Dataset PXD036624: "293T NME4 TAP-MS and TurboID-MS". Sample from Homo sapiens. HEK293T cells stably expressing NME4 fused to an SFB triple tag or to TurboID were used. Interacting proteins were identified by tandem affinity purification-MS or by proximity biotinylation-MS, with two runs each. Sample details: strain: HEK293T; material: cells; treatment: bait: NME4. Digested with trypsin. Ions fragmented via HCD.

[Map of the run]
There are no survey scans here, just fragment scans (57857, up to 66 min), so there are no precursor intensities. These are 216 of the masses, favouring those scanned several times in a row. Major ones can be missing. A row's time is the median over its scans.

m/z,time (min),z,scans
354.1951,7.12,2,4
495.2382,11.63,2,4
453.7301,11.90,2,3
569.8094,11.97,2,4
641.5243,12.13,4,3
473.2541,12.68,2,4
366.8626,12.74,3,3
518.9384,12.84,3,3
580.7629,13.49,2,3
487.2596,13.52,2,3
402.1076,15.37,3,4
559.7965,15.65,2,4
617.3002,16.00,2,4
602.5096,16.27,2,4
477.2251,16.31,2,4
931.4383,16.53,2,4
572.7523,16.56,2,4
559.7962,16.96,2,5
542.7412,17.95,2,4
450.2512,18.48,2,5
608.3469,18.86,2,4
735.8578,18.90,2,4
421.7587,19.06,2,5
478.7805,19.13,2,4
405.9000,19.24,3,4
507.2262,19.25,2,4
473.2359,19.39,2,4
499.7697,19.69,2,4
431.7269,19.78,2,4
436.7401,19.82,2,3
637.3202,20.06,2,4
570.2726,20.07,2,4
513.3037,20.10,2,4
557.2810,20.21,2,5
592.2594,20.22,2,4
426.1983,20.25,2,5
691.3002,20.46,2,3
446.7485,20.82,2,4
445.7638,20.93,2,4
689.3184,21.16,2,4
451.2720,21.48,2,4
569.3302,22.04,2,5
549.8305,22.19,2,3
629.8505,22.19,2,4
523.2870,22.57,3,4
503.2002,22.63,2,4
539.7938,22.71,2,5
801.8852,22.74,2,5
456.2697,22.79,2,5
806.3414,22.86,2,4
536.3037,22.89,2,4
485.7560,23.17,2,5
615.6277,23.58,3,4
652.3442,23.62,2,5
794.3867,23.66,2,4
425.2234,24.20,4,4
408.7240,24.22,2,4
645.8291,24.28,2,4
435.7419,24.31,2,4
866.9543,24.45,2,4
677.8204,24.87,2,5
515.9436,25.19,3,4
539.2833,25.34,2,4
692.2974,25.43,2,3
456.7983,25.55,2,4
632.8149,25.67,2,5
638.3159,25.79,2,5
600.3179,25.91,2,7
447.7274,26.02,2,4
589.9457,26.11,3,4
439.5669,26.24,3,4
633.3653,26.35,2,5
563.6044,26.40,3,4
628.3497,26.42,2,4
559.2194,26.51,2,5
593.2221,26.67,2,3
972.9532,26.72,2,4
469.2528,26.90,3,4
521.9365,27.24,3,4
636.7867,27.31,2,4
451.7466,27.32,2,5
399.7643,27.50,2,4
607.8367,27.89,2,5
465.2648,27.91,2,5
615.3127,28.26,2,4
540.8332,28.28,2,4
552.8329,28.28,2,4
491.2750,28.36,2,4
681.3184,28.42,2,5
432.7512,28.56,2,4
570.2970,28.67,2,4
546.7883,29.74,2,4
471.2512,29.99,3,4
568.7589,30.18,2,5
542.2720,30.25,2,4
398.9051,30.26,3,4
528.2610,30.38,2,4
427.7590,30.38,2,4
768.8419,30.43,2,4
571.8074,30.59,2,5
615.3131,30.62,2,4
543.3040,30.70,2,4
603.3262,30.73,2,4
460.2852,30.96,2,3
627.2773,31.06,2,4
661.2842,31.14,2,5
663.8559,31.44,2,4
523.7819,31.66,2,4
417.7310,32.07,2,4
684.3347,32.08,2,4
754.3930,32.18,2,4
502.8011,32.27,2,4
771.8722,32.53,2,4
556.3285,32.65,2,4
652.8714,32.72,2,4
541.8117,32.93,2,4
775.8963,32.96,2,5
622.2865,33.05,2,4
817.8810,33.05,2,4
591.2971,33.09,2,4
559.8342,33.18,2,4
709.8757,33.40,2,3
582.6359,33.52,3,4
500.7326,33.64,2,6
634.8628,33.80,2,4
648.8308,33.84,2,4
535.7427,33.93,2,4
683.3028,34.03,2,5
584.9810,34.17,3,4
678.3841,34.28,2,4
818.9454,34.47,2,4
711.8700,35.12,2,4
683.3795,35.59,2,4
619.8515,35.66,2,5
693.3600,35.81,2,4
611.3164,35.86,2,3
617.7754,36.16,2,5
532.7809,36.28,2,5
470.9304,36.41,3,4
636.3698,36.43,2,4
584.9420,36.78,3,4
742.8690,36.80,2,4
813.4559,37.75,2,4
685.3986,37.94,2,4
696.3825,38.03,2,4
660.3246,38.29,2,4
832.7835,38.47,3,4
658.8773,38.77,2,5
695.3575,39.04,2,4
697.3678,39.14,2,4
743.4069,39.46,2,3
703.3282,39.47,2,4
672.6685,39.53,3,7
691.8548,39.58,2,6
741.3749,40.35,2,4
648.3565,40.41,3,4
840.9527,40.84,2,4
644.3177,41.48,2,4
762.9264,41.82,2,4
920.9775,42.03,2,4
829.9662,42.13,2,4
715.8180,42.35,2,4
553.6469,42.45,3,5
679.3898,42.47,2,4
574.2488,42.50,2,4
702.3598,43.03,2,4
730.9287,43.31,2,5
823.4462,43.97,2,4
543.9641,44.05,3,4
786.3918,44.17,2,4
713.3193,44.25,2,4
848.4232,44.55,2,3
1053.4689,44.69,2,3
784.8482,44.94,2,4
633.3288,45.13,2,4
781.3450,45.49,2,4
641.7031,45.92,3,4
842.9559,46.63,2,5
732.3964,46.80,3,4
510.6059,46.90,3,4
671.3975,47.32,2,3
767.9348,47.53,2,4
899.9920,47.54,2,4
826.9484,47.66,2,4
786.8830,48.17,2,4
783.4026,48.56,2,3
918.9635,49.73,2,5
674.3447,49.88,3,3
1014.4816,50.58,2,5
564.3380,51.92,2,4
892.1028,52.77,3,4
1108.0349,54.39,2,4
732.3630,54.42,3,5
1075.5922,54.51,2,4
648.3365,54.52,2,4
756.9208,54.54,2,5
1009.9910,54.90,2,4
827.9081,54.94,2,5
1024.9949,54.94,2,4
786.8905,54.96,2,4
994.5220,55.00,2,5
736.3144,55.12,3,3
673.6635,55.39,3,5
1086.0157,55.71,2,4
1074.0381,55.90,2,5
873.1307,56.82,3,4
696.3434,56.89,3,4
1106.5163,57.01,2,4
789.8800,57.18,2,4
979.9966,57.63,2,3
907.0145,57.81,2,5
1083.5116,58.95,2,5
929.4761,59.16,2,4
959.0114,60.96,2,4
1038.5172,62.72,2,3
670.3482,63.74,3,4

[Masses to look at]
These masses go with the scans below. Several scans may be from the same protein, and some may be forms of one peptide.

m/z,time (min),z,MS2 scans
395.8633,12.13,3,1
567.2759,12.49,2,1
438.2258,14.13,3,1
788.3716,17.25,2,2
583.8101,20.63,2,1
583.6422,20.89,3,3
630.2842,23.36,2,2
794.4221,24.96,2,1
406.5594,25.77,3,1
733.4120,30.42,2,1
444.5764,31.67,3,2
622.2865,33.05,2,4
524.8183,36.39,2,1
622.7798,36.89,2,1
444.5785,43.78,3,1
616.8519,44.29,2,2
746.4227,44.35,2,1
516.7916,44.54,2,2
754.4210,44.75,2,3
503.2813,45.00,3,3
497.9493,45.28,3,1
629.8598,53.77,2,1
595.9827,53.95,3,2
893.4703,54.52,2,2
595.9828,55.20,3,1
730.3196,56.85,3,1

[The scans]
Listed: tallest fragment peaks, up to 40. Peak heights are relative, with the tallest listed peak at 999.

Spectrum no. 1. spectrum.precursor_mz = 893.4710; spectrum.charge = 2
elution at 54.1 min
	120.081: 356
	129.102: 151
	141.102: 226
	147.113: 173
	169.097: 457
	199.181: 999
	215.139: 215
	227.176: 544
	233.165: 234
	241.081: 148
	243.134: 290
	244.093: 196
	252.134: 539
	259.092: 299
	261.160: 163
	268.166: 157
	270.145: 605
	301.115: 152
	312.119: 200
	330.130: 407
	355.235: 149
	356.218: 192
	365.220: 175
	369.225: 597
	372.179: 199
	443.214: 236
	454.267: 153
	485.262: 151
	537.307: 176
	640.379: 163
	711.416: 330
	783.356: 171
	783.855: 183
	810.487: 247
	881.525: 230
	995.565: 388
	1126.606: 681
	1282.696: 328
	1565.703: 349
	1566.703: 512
Suggested sequence: FLNEGVMNAVAASLPPR
Confidence: high, 99%
Competing matches: -
Source protein: FAST kinase domain-containing protein 5, mitochondrial (FASTKD5, Q7L8L6)
What each peak is:
mz,ion
120.081,F immonium
233.165,a2
261.160,b2
301.115,internal-NEG
369.225,y3
640.379,y6
711.416,y7
810.487,y8
881.525,y9
995.565,y10
1126.606,y11
1282.696,y13

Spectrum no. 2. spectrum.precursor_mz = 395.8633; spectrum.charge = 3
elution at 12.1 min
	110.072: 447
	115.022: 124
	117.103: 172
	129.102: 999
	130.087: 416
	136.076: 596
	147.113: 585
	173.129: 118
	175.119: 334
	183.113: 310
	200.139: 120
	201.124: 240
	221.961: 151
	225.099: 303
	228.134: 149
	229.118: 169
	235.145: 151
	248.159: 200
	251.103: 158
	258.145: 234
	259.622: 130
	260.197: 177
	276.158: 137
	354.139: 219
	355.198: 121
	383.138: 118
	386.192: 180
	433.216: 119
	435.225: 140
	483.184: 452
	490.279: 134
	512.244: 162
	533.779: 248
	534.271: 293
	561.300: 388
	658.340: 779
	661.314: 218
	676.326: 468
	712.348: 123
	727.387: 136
Suggested sequence: SHEEVNTELK
Confidence: high, 99%
Competing matches: -
Source protein: Integrator complex subunit 6 (INTS6, Q9UL03)
What each peak is:
mz,ion
110.072,H immonium
129.102,y1-H2O
130.087,y1-NH3
147.113,y1
225.099,b2
260.197,y2
354.139,b3
483.184,b4
490.279,y4

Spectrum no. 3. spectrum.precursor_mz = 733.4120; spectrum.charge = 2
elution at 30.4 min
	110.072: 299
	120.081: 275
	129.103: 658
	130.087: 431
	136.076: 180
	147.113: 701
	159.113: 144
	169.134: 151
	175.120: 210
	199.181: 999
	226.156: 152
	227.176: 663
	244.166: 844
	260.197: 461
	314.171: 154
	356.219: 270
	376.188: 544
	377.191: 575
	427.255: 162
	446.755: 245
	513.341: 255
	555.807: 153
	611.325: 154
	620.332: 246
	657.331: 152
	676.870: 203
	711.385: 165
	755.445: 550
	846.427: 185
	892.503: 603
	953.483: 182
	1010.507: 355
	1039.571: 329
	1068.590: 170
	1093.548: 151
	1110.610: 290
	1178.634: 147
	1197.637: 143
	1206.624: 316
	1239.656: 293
Suggested sequence: LLEAFHNQGPVIK
Confidence: high, 99%
Competing matches: -
Source protein: Small ribosomal subunit protein uS7m (MRPS7, Q9Y2R9)
What each peak is:
mz,ion
110.072,H immonium
120.081,F immonium
129.103,y1-H2O
130.087,y1-NH3
147.113,y1
199.181,a2
227.176,b2
260.197,y2
314.171,internal-LEA
356.219,b3
427.255,b4
446.755,y8 2+
513.341,y5
555.807,y10 2+
611.325,y11-H2O 2+
620.332,y11 2+
676.870,y12 2+
711.385,b6
755.445,y7
892.503,y8
953.483,b8
1010.507,b9
1039.571,y9
1110.610,y10
1178.634,a11
1206.624,b11
1239.656,y11

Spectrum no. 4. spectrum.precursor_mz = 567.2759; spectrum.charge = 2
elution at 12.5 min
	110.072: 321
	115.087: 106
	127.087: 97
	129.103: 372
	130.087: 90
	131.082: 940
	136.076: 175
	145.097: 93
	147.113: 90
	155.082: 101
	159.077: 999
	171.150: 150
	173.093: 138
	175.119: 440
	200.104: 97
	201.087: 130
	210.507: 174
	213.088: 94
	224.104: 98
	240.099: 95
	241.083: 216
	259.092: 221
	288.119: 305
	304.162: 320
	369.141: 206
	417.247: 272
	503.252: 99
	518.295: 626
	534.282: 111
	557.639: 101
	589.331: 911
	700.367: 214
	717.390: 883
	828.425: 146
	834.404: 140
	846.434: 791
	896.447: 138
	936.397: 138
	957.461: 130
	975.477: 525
Suggested sequence: SAEEQATIER
Confidence: high, 99%
Competing matches: -
Source protein: Small ribosomal subunit protein uS7m (MRPS7, Q9Y2R9)
What each peak is:
mz,ion
131.082,a2
145.097,internal-AT-CO
155.082,internal-AT-H2O
159.077,b2
173.093,internal-AT
175.119,y1
200.104,internal-QA
201.087,internal-AE
241.083,internal-EE-H2O
259.092,internal-EE
288.119,b3
304.162,y2
417.247,y3
518.295,y4
589.331,y5
700.367,y6-NH3
717.390,y6
828.425,y7-H2O
846.434,y7
957.461,y8-H2O
975.477,y8

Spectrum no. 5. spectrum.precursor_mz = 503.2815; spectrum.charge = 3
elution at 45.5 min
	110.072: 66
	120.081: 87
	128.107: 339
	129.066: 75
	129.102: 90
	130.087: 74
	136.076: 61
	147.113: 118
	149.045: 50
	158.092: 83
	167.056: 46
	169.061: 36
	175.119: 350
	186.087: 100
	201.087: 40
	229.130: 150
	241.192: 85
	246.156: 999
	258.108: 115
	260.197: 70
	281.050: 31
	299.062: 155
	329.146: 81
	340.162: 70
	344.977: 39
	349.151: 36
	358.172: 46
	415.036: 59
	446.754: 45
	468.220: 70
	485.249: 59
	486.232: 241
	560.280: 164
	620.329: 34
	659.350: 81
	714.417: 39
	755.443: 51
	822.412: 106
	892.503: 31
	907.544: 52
Suggested sequence: (+42.01)-LLEAFHNQGPVIK
Confidence: low, 40%
Competing matches: -
Source protein: Small ribosomal subunit protein uS7m (MRPS7, Q9Y2R9), if the peptide is right
What each peak is:
mz,ion
110.072,H immonium
120.081,F immonium
128.107,a1
129.102,y1-H2O
130.087,y1-NH3
147.113,y1
241.192,a2
260.197,y2
446.754,y8 2+
620.329,y11 2+
755.443,y7
892.503,y8

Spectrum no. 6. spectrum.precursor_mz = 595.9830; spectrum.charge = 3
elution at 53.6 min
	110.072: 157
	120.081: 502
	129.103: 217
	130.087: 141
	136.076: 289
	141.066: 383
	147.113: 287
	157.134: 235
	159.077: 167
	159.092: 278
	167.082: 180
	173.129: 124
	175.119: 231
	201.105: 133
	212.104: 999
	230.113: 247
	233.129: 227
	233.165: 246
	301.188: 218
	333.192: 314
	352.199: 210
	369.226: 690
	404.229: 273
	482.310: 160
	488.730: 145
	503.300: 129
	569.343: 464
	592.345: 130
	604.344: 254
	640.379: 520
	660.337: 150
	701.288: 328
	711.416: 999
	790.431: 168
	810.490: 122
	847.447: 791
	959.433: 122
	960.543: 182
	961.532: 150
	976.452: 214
Same neutral mass as scan 1, in a different charge state. Recurring here: scan 1's y3, y6, y7 and y8.
Suggested sequence: FLNEGVMNAVAASLPPR
Confidence: high, 99%
Competing matches: -
Source protein: FAST kinase domain-containing protein 5, mitochondrial (FASTKD5, Q7L8L6)
What each peak is:
mz,ion
120.081,F immonium
141.066,internal-AS-H2O
159.077,internal-AS
175.119,y1
212.104,internal-AAS-H2O
230.113,internal-AAS
233.165,a2
352.199,y3-NH3
369.226,y3
482.310,y4
569.343,y5
640.379,y6
660.337,b6
711.416,y7
810.490,y8
959.433,b9-NH3
976.452,b9

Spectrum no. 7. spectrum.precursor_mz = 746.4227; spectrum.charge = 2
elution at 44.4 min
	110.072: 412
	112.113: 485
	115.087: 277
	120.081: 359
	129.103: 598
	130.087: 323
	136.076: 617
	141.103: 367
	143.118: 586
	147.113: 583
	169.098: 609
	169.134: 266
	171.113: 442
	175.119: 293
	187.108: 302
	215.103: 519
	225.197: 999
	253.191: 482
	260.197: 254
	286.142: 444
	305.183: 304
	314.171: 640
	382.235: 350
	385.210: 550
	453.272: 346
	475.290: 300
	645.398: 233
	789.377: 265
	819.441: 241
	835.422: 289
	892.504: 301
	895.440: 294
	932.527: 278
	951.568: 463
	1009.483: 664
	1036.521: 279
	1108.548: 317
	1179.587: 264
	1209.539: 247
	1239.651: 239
Relative to scan 3, the neutral mass is about 26.02 Da heavier. Recurring here: scan 3's y1, y2, y8 and y11. Moved by the same mass: scan 3's b2 to 253.191, b3 to 382.235, b4 to 453.272, b9 to 1036.521.
Suggested sequence: (+26.02)-LLEAFHNQGPVIK
Confidence: fairly high, 85%
Competing matches: -
Source protein: Small ribosomal subunit protein uS7m (MRPS7, Q9Y2R9)
What each peak is:
mz,ion
110.072,H immonium
112.113,a1
120.081,F immonium
129.103,y1-H2O
130.087,y1-NH3
147.113,y1
225.197,a2
253.191,b2
260.197,y2
314.171,internal-LEA
382.235,b3
453.272,b4
892.504,y8
1036.521,b9
1239.651,y11

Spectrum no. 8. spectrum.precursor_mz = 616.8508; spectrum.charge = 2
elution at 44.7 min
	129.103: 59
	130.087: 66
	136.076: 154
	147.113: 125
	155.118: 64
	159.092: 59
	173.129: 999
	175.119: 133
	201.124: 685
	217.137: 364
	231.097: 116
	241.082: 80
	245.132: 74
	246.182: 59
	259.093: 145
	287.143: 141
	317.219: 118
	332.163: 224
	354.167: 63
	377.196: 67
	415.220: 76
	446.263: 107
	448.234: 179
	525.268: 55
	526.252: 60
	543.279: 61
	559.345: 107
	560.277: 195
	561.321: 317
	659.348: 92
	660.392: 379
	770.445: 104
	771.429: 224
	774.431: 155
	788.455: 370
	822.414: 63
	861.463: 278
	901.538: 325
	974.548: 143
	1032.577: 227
Suggested sequence: SLMIQTLEAVK
Confidence: high, 99%
Competing matches: -
Source protein: Small ribosomal subunit protein uS7m (MRPS7, Q9Y2R9)
What each peak is:
mz,ion
129.103,y1-H2O
130.087,y1-NH3
147.113,y1
173.129,a2
201.124,b2
217.137,internal-LM-CO
245.132,internal-LM
246.182,y2
317.219,y3
332.163,b3
415.220,internal-TLEA
446.263,y4
559.345,y5
660.392,y6
770.445,y7-H2O
771.429,y7-NH3
788.455,y7
901.538,y8
1032.577,y9
Probable second peptide in the scan: EELSNVLAAMR/2 at m/z 616.82, with y1 175.119, b2 259.093, y3 377.196, y4 448.234, y5 561.321, y7 774.431, y8 861.463, y9 974.548

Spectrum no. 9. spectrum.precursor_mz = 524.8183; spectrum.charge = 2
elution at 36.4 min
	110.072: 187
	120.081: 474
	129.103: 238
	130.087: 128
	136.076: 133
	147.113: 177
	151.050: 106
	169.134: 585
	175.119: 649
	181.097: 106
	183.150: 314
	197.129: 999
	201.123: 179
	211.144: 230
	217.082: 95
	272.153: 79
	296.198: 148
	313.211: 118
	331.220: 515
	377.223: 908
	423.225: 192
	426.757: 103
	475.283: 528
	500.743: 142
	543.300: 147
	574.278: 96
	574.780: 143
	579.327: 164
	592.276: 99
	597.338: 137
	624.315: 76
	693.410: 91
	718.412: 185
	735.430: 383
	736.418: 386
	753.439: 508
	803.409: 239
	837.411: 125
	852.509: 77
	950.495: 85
Suggested sequence: VPVPLPDRR
Confidence: high, 99%
Competing matches: -
Source protein: Small ribosomal subunit protein uS7m (MRPS7, Q9Y2R9)
What each peak is:
mz,ion
169.134,a2
175.119,y1
183.150,internal-PL-CO
197.129,b2
211.144,internal-PL
272.153,y4 2+
296.198,b3
313.211,y2-H2O
331.220,y2
377.223,y6 2+
423.225,internal-PLPD
426.757,y7 2+
475.283,y8 2+
543.300,y4
579.327,internal-PLPDR
718.412,b7
735.430,y6-H2O
736.418,y6-NH3
753.439,y6
852.509,y7

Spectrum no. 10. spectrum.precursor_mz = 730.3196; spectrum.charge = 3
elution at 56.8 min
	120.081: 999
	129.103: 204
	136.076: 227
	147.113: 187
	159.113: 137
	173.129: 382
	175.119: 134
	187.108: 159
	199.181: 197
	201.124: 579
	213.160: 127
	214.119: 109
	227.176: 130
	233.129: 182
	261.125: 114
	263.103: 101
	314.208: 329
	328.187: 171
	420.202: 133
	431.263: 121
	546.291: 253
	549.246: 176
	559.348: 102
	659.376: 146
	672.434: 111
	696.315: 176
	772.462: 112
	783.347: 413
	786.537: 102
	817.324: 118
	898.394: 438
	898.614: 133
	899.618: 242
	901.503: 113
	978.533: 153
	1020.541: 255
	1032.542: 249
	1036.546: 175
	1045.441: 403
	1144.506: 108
Suggested sequence: ATGVDEEDVEVFDSFENMR
Confidence: fairly high, 90%
Competing matches: -
Source protein: FAST kinase domain-containing protein 5, mitochondrial (FASTKD5, Q7L8L6)
What each peak is:
mz,ion
120.081,F immonium
175.119,y1
328.187,internal-VEV
420.202,y3
549.246,y4
696.315,y5
783.347,y6
817.324,b8
1045.441,b10
1144.506,b11

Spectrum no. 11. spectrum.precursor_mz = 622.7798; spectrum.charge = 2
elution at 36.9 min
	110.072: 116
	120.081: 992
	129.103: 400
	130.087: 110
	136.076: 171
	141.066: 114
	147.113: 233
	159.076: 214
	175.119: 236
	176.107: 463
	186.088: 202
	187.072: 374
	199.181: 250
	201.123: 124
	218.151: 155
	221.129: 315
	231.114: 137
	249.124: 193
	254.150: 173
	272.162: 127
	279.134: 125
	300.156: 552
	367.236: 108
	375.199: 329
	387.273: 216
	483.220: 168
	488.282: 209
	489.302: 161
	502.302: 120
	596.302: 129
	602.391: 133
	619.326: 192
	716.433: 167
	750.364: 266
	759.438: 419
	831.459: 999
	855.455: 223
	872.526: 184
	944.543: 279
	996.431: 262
Suggested sequence: FTN(+0.98)MMMIGGNK
Confidence: fairly high, 95%
Competing matches: -
Source protein: Small ribosomal subunit protein uS7m (MRPS7, Q9Y2R9)
What each peak is:
mz,ion
120.081,F immonium
129.103,y1-H2O
130.087,y1-NH3
147.113,y1
221.129,a2
231.114,b2-H2O
249.124,b2
375.199,y4
488.282,y5
619.326,y6
750.364,y7
996.431,y9

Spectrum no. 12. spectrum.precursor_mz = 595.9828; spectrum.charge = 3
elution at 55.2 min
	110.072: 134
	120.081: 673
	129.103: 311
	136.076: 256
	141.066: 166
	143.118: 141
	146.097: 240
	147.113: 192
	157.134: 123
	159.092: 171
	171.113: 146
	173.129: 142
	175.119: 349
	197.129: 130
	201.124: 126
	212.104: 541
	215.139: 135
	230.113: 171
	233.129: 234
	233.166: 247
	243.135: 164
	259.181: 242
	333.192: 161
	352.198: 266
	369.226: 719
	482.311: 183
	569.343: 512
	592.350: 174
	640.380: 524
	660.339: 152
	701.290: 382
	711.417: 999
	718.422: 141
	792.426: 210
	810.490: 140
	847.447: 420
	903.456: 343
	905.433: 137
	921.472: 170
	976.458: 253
Same precursor as scan 6, but 2 min later. The peaks in common include scan 6's b9, y1, y3, y4, y5, y6, y7 and y8.
Suggested sequence: FLNEGVMNAVAASLPPR
Confidence: high, 99%
Competing matches: -
Source protein: FAST kinase domain-containing protein 5, mitochondrial (FASTKD5, Q7L8L6)
What each peak is:
mz,ion
120.081,F immonium
143.118,internal-AV-CO
171.113,internal-AV
173.129,internal-SL-CO
175.119,y1
201.124,internal-SL
212.104,internal-AAS-H2O
230.113,internal-AAS
233.166,a2
352.198,y3-NH3
369.226,y3
482.311,y4
569.343,y5
640.380,y6
660.339,b6
711.417,y7
810.490,y8
976.458,b9

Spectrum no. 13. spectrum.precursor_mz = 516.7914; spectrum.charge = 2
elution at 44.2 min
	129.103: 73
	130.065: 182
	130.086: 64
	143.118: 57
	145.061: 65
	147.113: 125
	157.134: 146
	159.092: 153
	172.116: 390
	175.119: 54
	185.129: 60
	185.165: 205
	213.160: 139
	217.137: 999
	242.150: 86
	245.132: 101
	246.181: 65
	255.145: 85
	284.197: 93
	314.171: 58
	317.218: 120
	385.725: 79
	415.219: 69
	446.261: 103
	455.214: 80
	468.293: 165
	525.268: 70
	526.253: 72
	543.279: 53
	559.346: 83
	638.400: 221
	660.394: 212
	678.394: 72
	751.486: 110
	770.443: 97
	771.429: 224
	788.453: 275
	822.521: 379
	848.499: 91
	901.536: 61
Compared with scan 8, the neutral mass is about 200.12 Da lighter. Recurring here: scan 8's y1, y2, y3, y4, y5, y6, y7 and y8.
Suggested sequence: MIQTLEAVK
Confidence: high, 99%
Competing matches: -
Source protein: Small ribosomal subunit protein uS7m (MRPS7, Q9Y2R9)
What each peak is:
mz,ion
129.103,y1-H2O
130.086,y1-NH3
147.113,y1
217.137,a2
242.150,internal-IQ
245.132,b2
246.181,y2
314.171,internal-LEA
317.218,y3
385.725,y7-H2O 2+
415.219,internal-TLEA
446.261,y4
559.346,y5
660.394,y6
770.443,y7-H2O
771.429,y7-NH3
788.453,y7
901.536,y8

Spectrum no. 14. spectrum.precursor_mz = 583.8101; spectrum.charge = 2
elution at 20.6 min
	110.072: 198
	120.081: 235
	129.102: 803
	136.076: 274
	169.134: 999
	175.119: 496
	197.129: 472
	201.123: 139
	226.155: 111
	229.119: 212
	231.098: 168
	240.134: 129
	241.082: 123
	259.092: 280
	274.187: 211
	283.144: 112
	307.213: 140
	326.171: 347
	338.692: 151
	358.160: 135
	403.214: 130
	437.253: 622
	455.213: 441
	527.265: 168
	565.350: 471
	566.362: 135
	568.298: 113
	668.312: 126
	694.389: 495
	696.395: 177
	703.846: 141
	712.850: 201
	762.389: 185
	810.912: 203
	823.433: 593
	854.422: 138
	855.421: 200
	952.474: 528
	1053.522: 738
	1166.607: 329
Suggested sequence: LTEEEKYVR
Confidence: high, 99%
Competing matches: -
Source protein: Small ribosomal subunit protein uS7m (MRPS7, Q9Y2R9)
What each peak is:
mz,ion
136.076,Y immonium
175.119,y1
197.129,b2-H2O
231.098,internal-TE
241.082,internal-EE-H2O
259.092,internal-EE
274.187,y2
326.171,b3-H2O
338.692,y5-H2O 2+
403.214,y6-H2O 2+
437.253,y3
455.213,b4-H2O
527.265,y8 2+
565.350,y4
694.389,y5
823.433,y6
952.474,y7
1053.522,y8
1166.607,prec

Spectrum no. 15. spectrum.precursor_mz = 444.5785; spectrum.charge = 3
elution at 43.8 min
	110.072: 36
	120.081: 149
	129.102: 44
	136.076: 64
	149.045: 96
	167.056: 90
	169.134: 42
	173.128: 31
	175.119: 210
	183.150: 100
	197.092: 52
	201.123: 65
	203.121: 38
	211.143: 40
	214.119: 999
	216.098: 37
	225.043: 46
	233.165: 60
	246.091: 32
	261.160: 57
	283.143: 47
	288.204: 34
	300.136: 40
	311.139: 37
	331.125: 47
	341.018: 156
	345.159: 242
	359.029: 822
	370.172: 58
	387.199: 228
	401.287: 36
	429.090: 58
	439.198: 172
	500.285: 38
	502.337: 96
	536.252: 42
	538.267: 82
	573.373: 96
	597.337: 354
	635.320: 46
Suggested sequence: FYQVPVPLPDR isolated at M+1
Confidence: high, 99%
Competing matches: -
Source protein: Small ribosomal subunit protein uS7m (MRPS7, Q9Y2R9)
What each peak is:
mz,ion
120.081,F immonium
136.076,Y immonium
175.119,y1
283.143,a2
311.139,b2
370.172,y3-NH3
387.199,y3
439.198,b3
500.285,y4
538.267,b4
597.337,y5
635.320,b5

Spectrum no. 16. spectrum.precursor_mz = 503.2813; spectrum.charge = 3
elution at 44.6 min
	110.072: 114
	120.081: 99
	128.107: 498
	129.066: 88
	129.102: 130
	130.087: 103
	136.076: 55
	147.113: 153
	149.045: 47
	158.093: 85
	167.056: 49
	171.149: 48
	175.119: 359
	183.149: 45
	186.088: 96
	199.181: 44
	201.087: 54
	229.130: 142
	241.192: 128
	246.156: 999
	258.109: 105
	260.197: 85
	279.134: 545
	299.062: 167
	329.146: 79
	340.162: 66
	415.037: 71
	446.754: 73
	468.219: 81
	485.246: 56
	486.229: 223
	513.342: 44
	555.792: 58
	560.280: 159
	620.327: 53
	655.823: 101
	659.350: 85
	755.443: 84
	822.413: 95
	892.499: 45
Compared with scan 3, the neutral mass is about 42.01 Da heavier. Shared peaks include that scan's y1, y2, y5, y7, y8, y8 2+ and y11 2+.
Suggested sequence: (+42.01)-LLEAFHNQGPVIK
Confidence: medium, 70%
Competing matches: -
Source protein: Small ribosomal subunit protein uS7m (MRPS7, Q9Y2R9), if the peptide is right
What each peak is:
mz,ion
110.072,H immonium
120.081,F immonium
128.107,a1
129.102,y1-H2O
130.087,y1-NH3
147.113,y1
241.192,a2
260.197,y2
446.754,y8 2+
513.342,y5
620.327,y11 2+
755.443,y7
892.499,y8

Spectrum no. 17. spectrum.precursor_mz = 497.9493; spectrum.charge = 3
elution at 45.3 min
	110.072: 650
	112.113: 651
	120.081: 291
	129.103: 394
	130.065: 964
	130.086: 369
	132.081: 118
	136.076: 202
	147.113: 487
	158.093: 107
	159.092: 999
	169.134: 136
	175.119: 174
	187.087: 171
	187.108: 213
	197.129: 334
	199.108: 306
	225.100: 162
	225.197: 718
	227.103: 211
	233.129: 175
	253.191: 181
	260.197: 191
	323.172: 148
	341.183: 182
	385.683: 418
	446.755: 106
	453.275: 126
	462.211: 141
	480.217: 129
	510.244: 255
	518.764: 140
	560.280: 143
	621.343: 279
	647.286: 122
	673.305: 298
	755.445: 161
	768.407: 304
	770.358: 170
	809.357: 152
Same neutral mass as scan 7, at another charge. Shared peaks include that scan's b2, b4, y1 and y2.
Suggested sequence: (+26.02)-LLEAFHNQGPVIK
Confidence: fairly high, 90%
Competing matches: -
Source protein: Small ribosomal subunit protein uS7m (MRPS7, Q9Y2R9)
What each peak is:
mz,ion
110.072,H immonium
112.113,a1
120.081,F immonium
129.103,y1-H2O
130.086,y1-NH3
147.113,y1
225.197,a2
253.191,b2
260.197,y2
446.755,y8 2+
453.275,b4
518.764,b9 2+
755.445,y7

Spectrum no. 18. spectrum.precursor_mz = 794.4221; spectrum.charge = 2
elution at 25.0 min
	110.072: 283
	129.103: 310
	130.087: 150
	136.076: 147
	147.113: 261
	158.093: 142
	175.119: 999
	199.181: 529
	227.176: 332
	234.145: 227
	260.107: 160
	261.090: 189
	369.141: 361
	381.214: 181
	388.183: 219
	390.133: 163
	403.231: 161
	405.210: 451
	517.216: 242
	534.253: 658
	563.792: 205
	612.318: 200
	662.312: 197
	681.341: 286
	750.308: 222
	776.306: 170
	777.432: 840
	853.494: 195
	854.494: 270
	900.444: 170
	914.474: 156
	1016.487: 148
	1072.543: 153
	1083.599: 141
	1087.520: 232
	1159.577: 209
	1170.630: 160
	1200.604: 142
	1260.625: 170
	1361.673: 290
Suggested sequence: ILTTSSAHPGLEFSK
Confidence: high, 99%
Competing matches: -
Source protein: FAST kinase domain-containing protein 5, mitochondrial (FASTKD5, Q7L8L6)
What each peak is:
mz,ion
110.072,H immonium
129.103,y1-H2O
130.087,y1-NH3
147.113,y1
199.181,a2
227.176,b2
234.145,y2
381.214,y3
681.341,y13 2+
914.474,y8
1072.543,y10
1159.577,y11
1260.625,y12
1361.673,y13

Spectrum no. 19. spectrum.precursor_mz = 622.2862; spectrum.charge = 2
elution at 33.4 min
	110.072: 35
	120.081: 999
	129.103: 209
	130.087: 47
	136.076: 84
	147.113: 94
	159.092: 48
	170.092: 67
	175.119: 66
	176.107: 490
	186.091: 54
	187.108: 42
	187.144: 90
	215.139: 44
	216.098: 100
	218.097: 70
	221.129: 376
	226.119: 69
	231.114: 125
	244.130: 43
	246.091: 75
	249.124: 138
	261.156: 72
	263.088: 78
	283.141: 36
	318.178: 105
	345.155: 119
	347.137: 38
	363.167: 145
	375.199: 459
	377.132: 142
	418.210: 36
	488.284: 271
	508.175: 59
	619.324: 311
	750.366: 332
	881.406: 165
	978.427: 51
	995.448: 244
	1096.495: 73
Against scan 11, the neutral mass is about 0.99 Da lighter. Shared peaks include that scan's b2, y1, y4, y5, y6 and y7. Shifted by that mass: that scan's y9 to 995.448.
Suggested sequence: FTNMMMIGGNK
Confidence: high, 99%
Competing matches: -
Source protein: Small ribosomal subunit protein uS7m (MRPS7, Q9Y2R9)
What each peak is:
mz,ion
120.081,F immonium
129.103,y1-H2O
130.087,y1-NH3
147.113,y1
216.098,internal-TN
218.097,internal-NM-CO
221.129,a2
231.114,b2-H2O
244.130,y2-NH3
246.091,internal-NM
249.124,b2
261.156,y2
263.088,internal-MM
318.178,y3
345.155,b3-H2O
347.137,internal-TNM
363.167,b3
375.199,y4
377.132,internal-NMM
488.284,y5
508.175,internal-NMMM
619.324,y6
750.366,y7
881.406,y8
978.427,y9-NH3
995.448,y9
1096.495,y10

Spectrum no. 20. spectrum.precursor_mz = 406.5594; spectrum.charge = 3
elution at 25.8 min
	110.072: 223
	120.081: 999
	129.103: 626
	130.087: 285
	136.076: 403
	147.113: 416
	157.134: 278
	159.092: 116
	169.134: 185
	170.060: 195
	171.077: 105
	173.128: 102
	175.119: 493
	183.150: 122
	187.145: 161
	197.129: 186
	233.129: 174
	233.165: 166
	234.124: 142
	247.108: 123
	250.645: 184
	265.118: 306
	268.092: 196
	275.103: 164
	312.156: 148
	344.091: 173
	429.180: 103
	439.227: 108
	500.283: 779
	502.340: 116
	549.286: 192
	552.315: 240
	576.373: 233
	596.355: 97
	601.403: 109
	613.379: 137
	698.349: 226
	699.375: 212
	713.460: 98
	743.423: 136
Suggested sequence: PYTIFHQALK
Confidence: low, 55%
Competing matches: -
Source protein: Small ribosomal subunit protein uS7m (MRPS7, Q9Y2R9), if the peptide is right
What each peak is:
mz,ion
110.072,H immonium
120.081,F immonium
129.103,y1-H2O
130.087,y1-NH3
136.076,Y immonium
147.113,y1
233.129,a2
596.355,y5
743.423,y6

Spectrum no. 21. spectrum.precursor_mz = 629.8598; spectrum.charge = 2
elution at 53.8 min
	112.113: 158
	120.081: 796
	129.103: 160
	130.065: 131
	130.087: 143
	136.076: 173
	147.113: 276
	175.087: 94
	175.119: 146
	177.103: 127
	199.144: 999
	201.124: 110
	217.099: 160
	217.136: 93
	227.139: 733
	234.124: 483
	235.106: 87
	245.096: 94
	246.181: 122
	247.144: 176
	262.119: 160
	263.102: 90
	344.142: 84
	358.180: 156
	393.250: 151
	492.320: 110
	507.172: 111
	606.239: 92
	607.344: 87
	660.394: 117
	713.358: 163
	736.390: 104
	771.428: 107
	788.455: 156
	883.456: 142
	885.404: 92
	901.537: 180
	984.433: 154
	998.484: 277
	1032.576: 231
Against scan 8, the neutral mass is about 26.02 Da heavier. Shared peaks include scan 8's y1, y2, y6, y7, y8 and y9. Shifted by that mass: scan 8's b2 to 227.139, b3 to 358.180.
Suggested sequence: (+26.02)-SLMIQTLEAVK
Confidence: medium, 75%
Competing matches: -
Source protein: Small ribosomal subunit protein uS7m (MRPS7, Q9Y2R9), if the peptide is right
What each peak is:
mz,ion
129.103,y1-H2O
130.087,y1-NH3
147.113,y1
199.144,a2
227.139,b2
246.181,y2
358.180,b3
660.394,y6
771.428,y7-NH3
788.455,y7
901.537,y8
1032.576,y9

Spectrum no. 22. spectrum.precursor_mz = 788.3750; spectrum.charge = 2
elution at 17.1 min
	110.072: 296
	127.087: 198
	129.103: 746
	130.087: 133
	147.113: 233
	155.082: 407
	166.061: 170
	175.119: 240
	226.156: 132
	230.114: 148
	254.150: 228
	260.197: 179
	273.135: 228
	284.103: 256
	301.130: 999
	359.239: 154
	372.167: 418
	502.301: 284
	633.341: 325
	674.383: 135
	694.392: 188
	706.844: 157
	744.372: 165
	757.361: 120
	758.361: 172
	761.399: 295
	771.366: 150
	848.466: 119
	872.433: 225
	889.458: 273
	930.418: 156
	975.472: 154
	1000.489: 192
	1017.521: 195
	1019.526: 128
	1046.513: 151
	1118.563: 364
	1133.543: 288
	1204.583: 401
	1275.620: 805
Suggested sequence: YHAASAEEQATIER
Confidence: high, 99%
Competing matches: -
Source protein: Small ribosomal subunit protein uS7m (MRPS7, Q9Y2R9)
What each peak is:
mz,ion
110.072,H immonium
175.119,y1
230.114,internal-AAS
273.135,a2
301.130,b2
372.167,b3
706.844,y13 2+
975.472,y8
1046.513,y9
1133.543,y10
1204.583,y11
1275.620,y12

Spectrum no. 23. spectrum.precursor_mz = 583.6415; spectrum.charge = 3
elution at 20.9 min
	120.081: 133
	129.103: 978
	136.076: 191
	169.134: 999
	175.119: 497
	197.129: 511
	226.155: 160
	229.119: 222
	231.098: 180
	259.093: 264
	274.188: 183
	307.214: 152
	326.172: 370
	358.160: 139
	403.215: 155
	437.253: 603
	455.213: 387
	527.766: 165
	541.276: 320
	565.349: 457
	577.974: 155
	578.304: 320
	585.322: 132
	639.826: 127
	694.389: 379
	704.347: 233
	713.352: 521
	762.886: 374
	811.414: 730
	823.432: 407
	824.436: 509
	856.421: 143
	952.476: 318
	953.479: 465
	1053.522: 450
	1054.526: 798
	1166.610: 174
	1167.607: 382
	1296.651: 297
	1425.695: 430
Compared with scan 14, this peptide measures about 582.30 Da heavier. The peaks in common include that scan's y1, y2, y3, y4, y5, y6, y7 and y8.
Suggested sequence: KPVEELTEEEKYVR
Confidence: high, 99%
Competing matches: -
Source protein: Small ribosomal subunit protein uS7m (MRPS7, Q9Y2R9)
What each peak is:
mz,ion
136.076,Y immonium
175.119,y1
226.155,b2
274.188,y2
307.214,b3-H2O
326.172,internal-PVE
358.160,internal-VEE
403.215,y6-H2O 2+
437.253,y3
455.213,internal-PVEE
565.349,y4
694.389,y5
823.432,y6
952.476,y7
1053.522,y8
1166.610,y9

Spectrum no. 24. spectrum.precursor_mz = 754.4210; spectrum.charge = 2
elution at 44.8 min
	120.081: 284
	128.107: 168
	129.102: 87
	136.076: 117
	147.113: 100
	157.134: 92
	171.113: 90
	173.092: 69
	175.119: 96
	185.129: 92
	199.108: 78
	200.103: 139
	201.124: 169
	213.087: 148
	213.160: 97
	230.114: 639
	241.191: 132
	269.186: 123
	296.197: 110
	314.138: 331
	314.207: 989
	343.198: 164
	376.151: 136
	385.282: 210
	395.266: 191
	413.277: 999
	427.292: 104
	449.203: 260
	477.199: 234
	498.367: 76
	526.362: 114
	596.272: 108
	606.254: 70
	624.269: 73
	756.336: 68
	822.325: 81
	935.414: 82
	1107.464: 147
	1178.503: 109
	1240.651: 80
Suggested sequence: no reliable match

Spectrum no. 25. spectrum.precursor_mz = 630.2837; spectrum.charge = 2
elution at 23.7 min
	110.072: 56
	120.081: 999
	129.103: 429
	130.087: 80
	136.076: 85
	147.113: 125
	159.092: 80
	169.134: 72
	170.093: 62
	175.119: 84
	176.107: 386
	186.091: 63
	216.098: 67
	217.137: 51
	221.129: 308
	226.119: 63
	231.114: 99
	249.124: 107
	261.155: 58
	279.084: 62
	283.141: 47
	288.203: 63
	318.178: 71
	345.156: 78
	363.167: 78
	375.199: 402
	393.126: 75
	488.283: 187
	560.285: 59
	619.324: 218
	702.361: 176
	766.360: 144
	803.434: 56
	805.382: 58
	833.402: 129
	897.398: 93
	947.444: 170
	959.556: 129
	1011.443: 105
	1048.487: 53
Relative to scan 19, this peptide measures about 15.99 Da heavier. The peaks in common include scan 19's b2, b3, y1, y2, y3, y4, y5 and y6. Shifted by that mass: scan 19's y7 to 766.360, y8 to 897.398, y9 to 1011.443.
Suggested sequence: FTNMM(+15.99)MIGGNK
Confidence: fairly high, 95%
Competing matches: -
Source protein: Small ribosomal subunit protein uS7m (MRPS7, Q9Y2R9)
What each peak is:
mz,ion
120.081,F immonium
129.103,y1-H2O
130.087,y1-NH3
147.113,y1
216.098,internal-TN
221.129,a2
231.114,b2-H2O
249.124,b2
261.155,y2
279.084,internal-MM(+15.99)
318.178,y3
345.156,b3-H2O
363.167,b3
375.199,y4
393.126,internal-NMM(+15.99)
488.283,y5
619.324,y6
702.361,y7-CH4SO
766.360,y7
833.402,y8-CH4SO
897.398,y8
947.444,y9-CH4SO
1011.443,y9
1048.487,y10-CH4SO

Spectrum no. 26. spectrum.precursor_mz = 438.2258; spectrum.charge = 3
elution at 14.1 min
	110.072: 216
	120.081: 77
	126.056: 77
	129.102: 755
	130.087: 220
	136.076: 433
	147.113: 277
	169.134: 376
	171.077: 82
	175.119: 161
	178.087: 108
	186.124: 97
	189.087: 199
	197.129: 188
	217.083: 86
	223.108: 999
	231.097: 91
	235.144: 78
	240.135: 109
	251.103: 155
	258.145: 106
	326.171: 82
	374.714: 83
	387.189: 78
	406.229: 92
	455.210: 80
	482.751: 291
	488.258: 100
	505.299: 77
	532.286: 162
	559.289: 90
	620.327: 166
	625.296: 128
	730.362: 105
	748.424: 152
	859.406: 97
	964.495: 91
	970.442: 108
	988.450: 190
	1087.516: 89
Relative to scan 23, this peptide measures about 436.25 Da lighter. Moved by the same mass: scan 23's y5 to 258.145 (y2 here), y6 to 387.189 (y3 here), y9 to 730.362 (y6 here).
Suggested sequence: KPVEELTEEE(-18.01)K
Confidence: medium, 80%
Competing matches: -
Source protein: Small ribosomal subunit protein uS7m (MRPS7, Q9Y2R9), if the peptide is right
What each peak is:
mz,ion
129.102,y1-H2O
130.087,y1-NH3
147.113,y1
240.135,y2-H2O
258.145,y2
387.189,y3
730.362,y6
859.406,y7
970.442,y8-H2O
988.450,y8
1087.516,y9

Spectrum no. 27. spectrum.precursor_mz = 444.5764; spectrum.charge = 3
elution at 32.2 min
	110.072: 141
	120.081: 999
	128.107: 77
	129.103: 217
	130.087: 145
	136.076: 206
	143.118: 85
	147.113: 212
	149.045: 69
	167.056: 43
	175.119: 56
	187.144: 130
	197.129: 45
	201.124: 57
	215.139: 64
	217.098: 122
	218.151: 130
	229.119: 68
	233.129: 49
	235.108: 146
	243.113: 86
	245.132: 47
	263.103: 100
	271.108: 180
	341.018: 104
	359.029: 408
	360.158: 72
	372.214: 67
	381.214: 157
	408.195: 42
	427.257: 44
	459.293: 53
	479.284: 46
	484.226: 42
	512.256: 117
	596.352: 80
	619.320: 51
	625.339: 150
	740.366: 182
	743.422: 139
Suggested sequence: NPYTIFHQALK
Confidence: high, 98%
Competing matches: -
Source protein: Small ribosomal subunit protein uS7m (MRPS7, Q9Y2R9)
What each peak is:
mz,ion
110.072,H immonium
120.081,F immonium
129.103,y1-H2O
130.087,y1-NH3
136.076,Y immonium
147.113,y1
372.214,y6 2+
459.293,y4
479.284,y8 2+
596.352,y5
743.422,y6

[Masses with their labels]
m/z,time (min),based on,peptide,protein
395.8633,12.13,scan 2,SHEEVNTELK,INTS6
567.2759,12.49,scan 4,SAEEQATIER,MRPS7
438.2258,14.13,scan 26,KPVEELTEEE(-18.01)K (uncertain),"MRPS7, if the peptide is right"
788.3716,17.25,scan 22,YHAASAEEQATIER,MRPS7
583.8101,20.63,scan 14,LTEEEKYVR,MRPS7
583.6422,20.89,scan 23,KPVEELTEEEKYVR,MRPS7
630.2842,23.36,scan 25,FTNMM(+15.99)MIGGNK,MRPS7
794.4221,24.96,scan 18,ILTTSSAHPGLEFSK,FASTKD5
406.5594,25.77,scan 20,PYTIFHQALK (uncertain),"MRPS7, if the peptide is right"
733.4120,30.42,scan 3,LLEAFHNQGPVIK,MRPS7
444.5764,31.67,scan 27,NPYTIFHQALK,MRPS7
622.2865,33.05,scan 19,FTNMMMIGGNK,MRPS7
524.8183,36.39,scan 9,VPVPLPDRR,MRPS7
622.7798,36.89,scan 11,FTN(+0.98)MMMIGGNK,MRPS7
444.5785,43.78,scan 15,FYQVPVPLPDR isolated at M+1,MRPS7
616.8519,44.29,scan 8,SLMIQTLEAVK,MRPS7
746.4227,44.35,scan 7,(+26.02)-LLEAFHNQGPVIK,MRPS7
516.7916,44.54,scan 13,MIQTLEAVK,MRPS7
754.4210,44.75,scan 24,unknown,-
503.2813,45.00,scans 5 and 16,(+42.01)-LLEAFHNQGPVIK (uncertain),"MRPS7, if the peptide is right"
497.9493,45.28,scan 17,(+26.02)-LLEAFHNQGPVIK,MRPS7
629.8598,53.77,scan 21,(+26.02)-SLMIQTLEAVK (uncertain),"MRPS7, if the peptide is right"
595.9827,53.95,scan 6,FLNEGVMNAVAASLPPR,FASTKD5
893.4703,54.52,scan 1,FLNEGVMNAVAASLPPR,FASTKD5
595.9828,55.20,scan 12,FLNEGVMNAVAASLPPR,FASTKD5
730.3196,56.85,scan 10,ATGVDEEDVEVFDSFENMR,FASTKD5

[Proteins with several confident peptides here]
- Scans 1, 6, 10, 12 and 18: 3 peptides of FAST kinase domain-containing protein 5, mitochondrial (FASTKD5, Q7L8L6). These scans cover residues 68-82, 98-116 and 405-421 of its 764 residues.
- Scans 3, 4, 7, 8, 9, 11, 13, 14, 15, 17, 19, 22, 23, 25 and 27: 11 peptides of Small ribosomal subunit protein uS7m (MRPS7, Q9Y2R9). These scans cover residues 53-66, 94-104, 109-119, 126-150, 167-178 and 209-221 of its 242 residues. Scans 5, 16, 20, 21 and 26 may belong here too.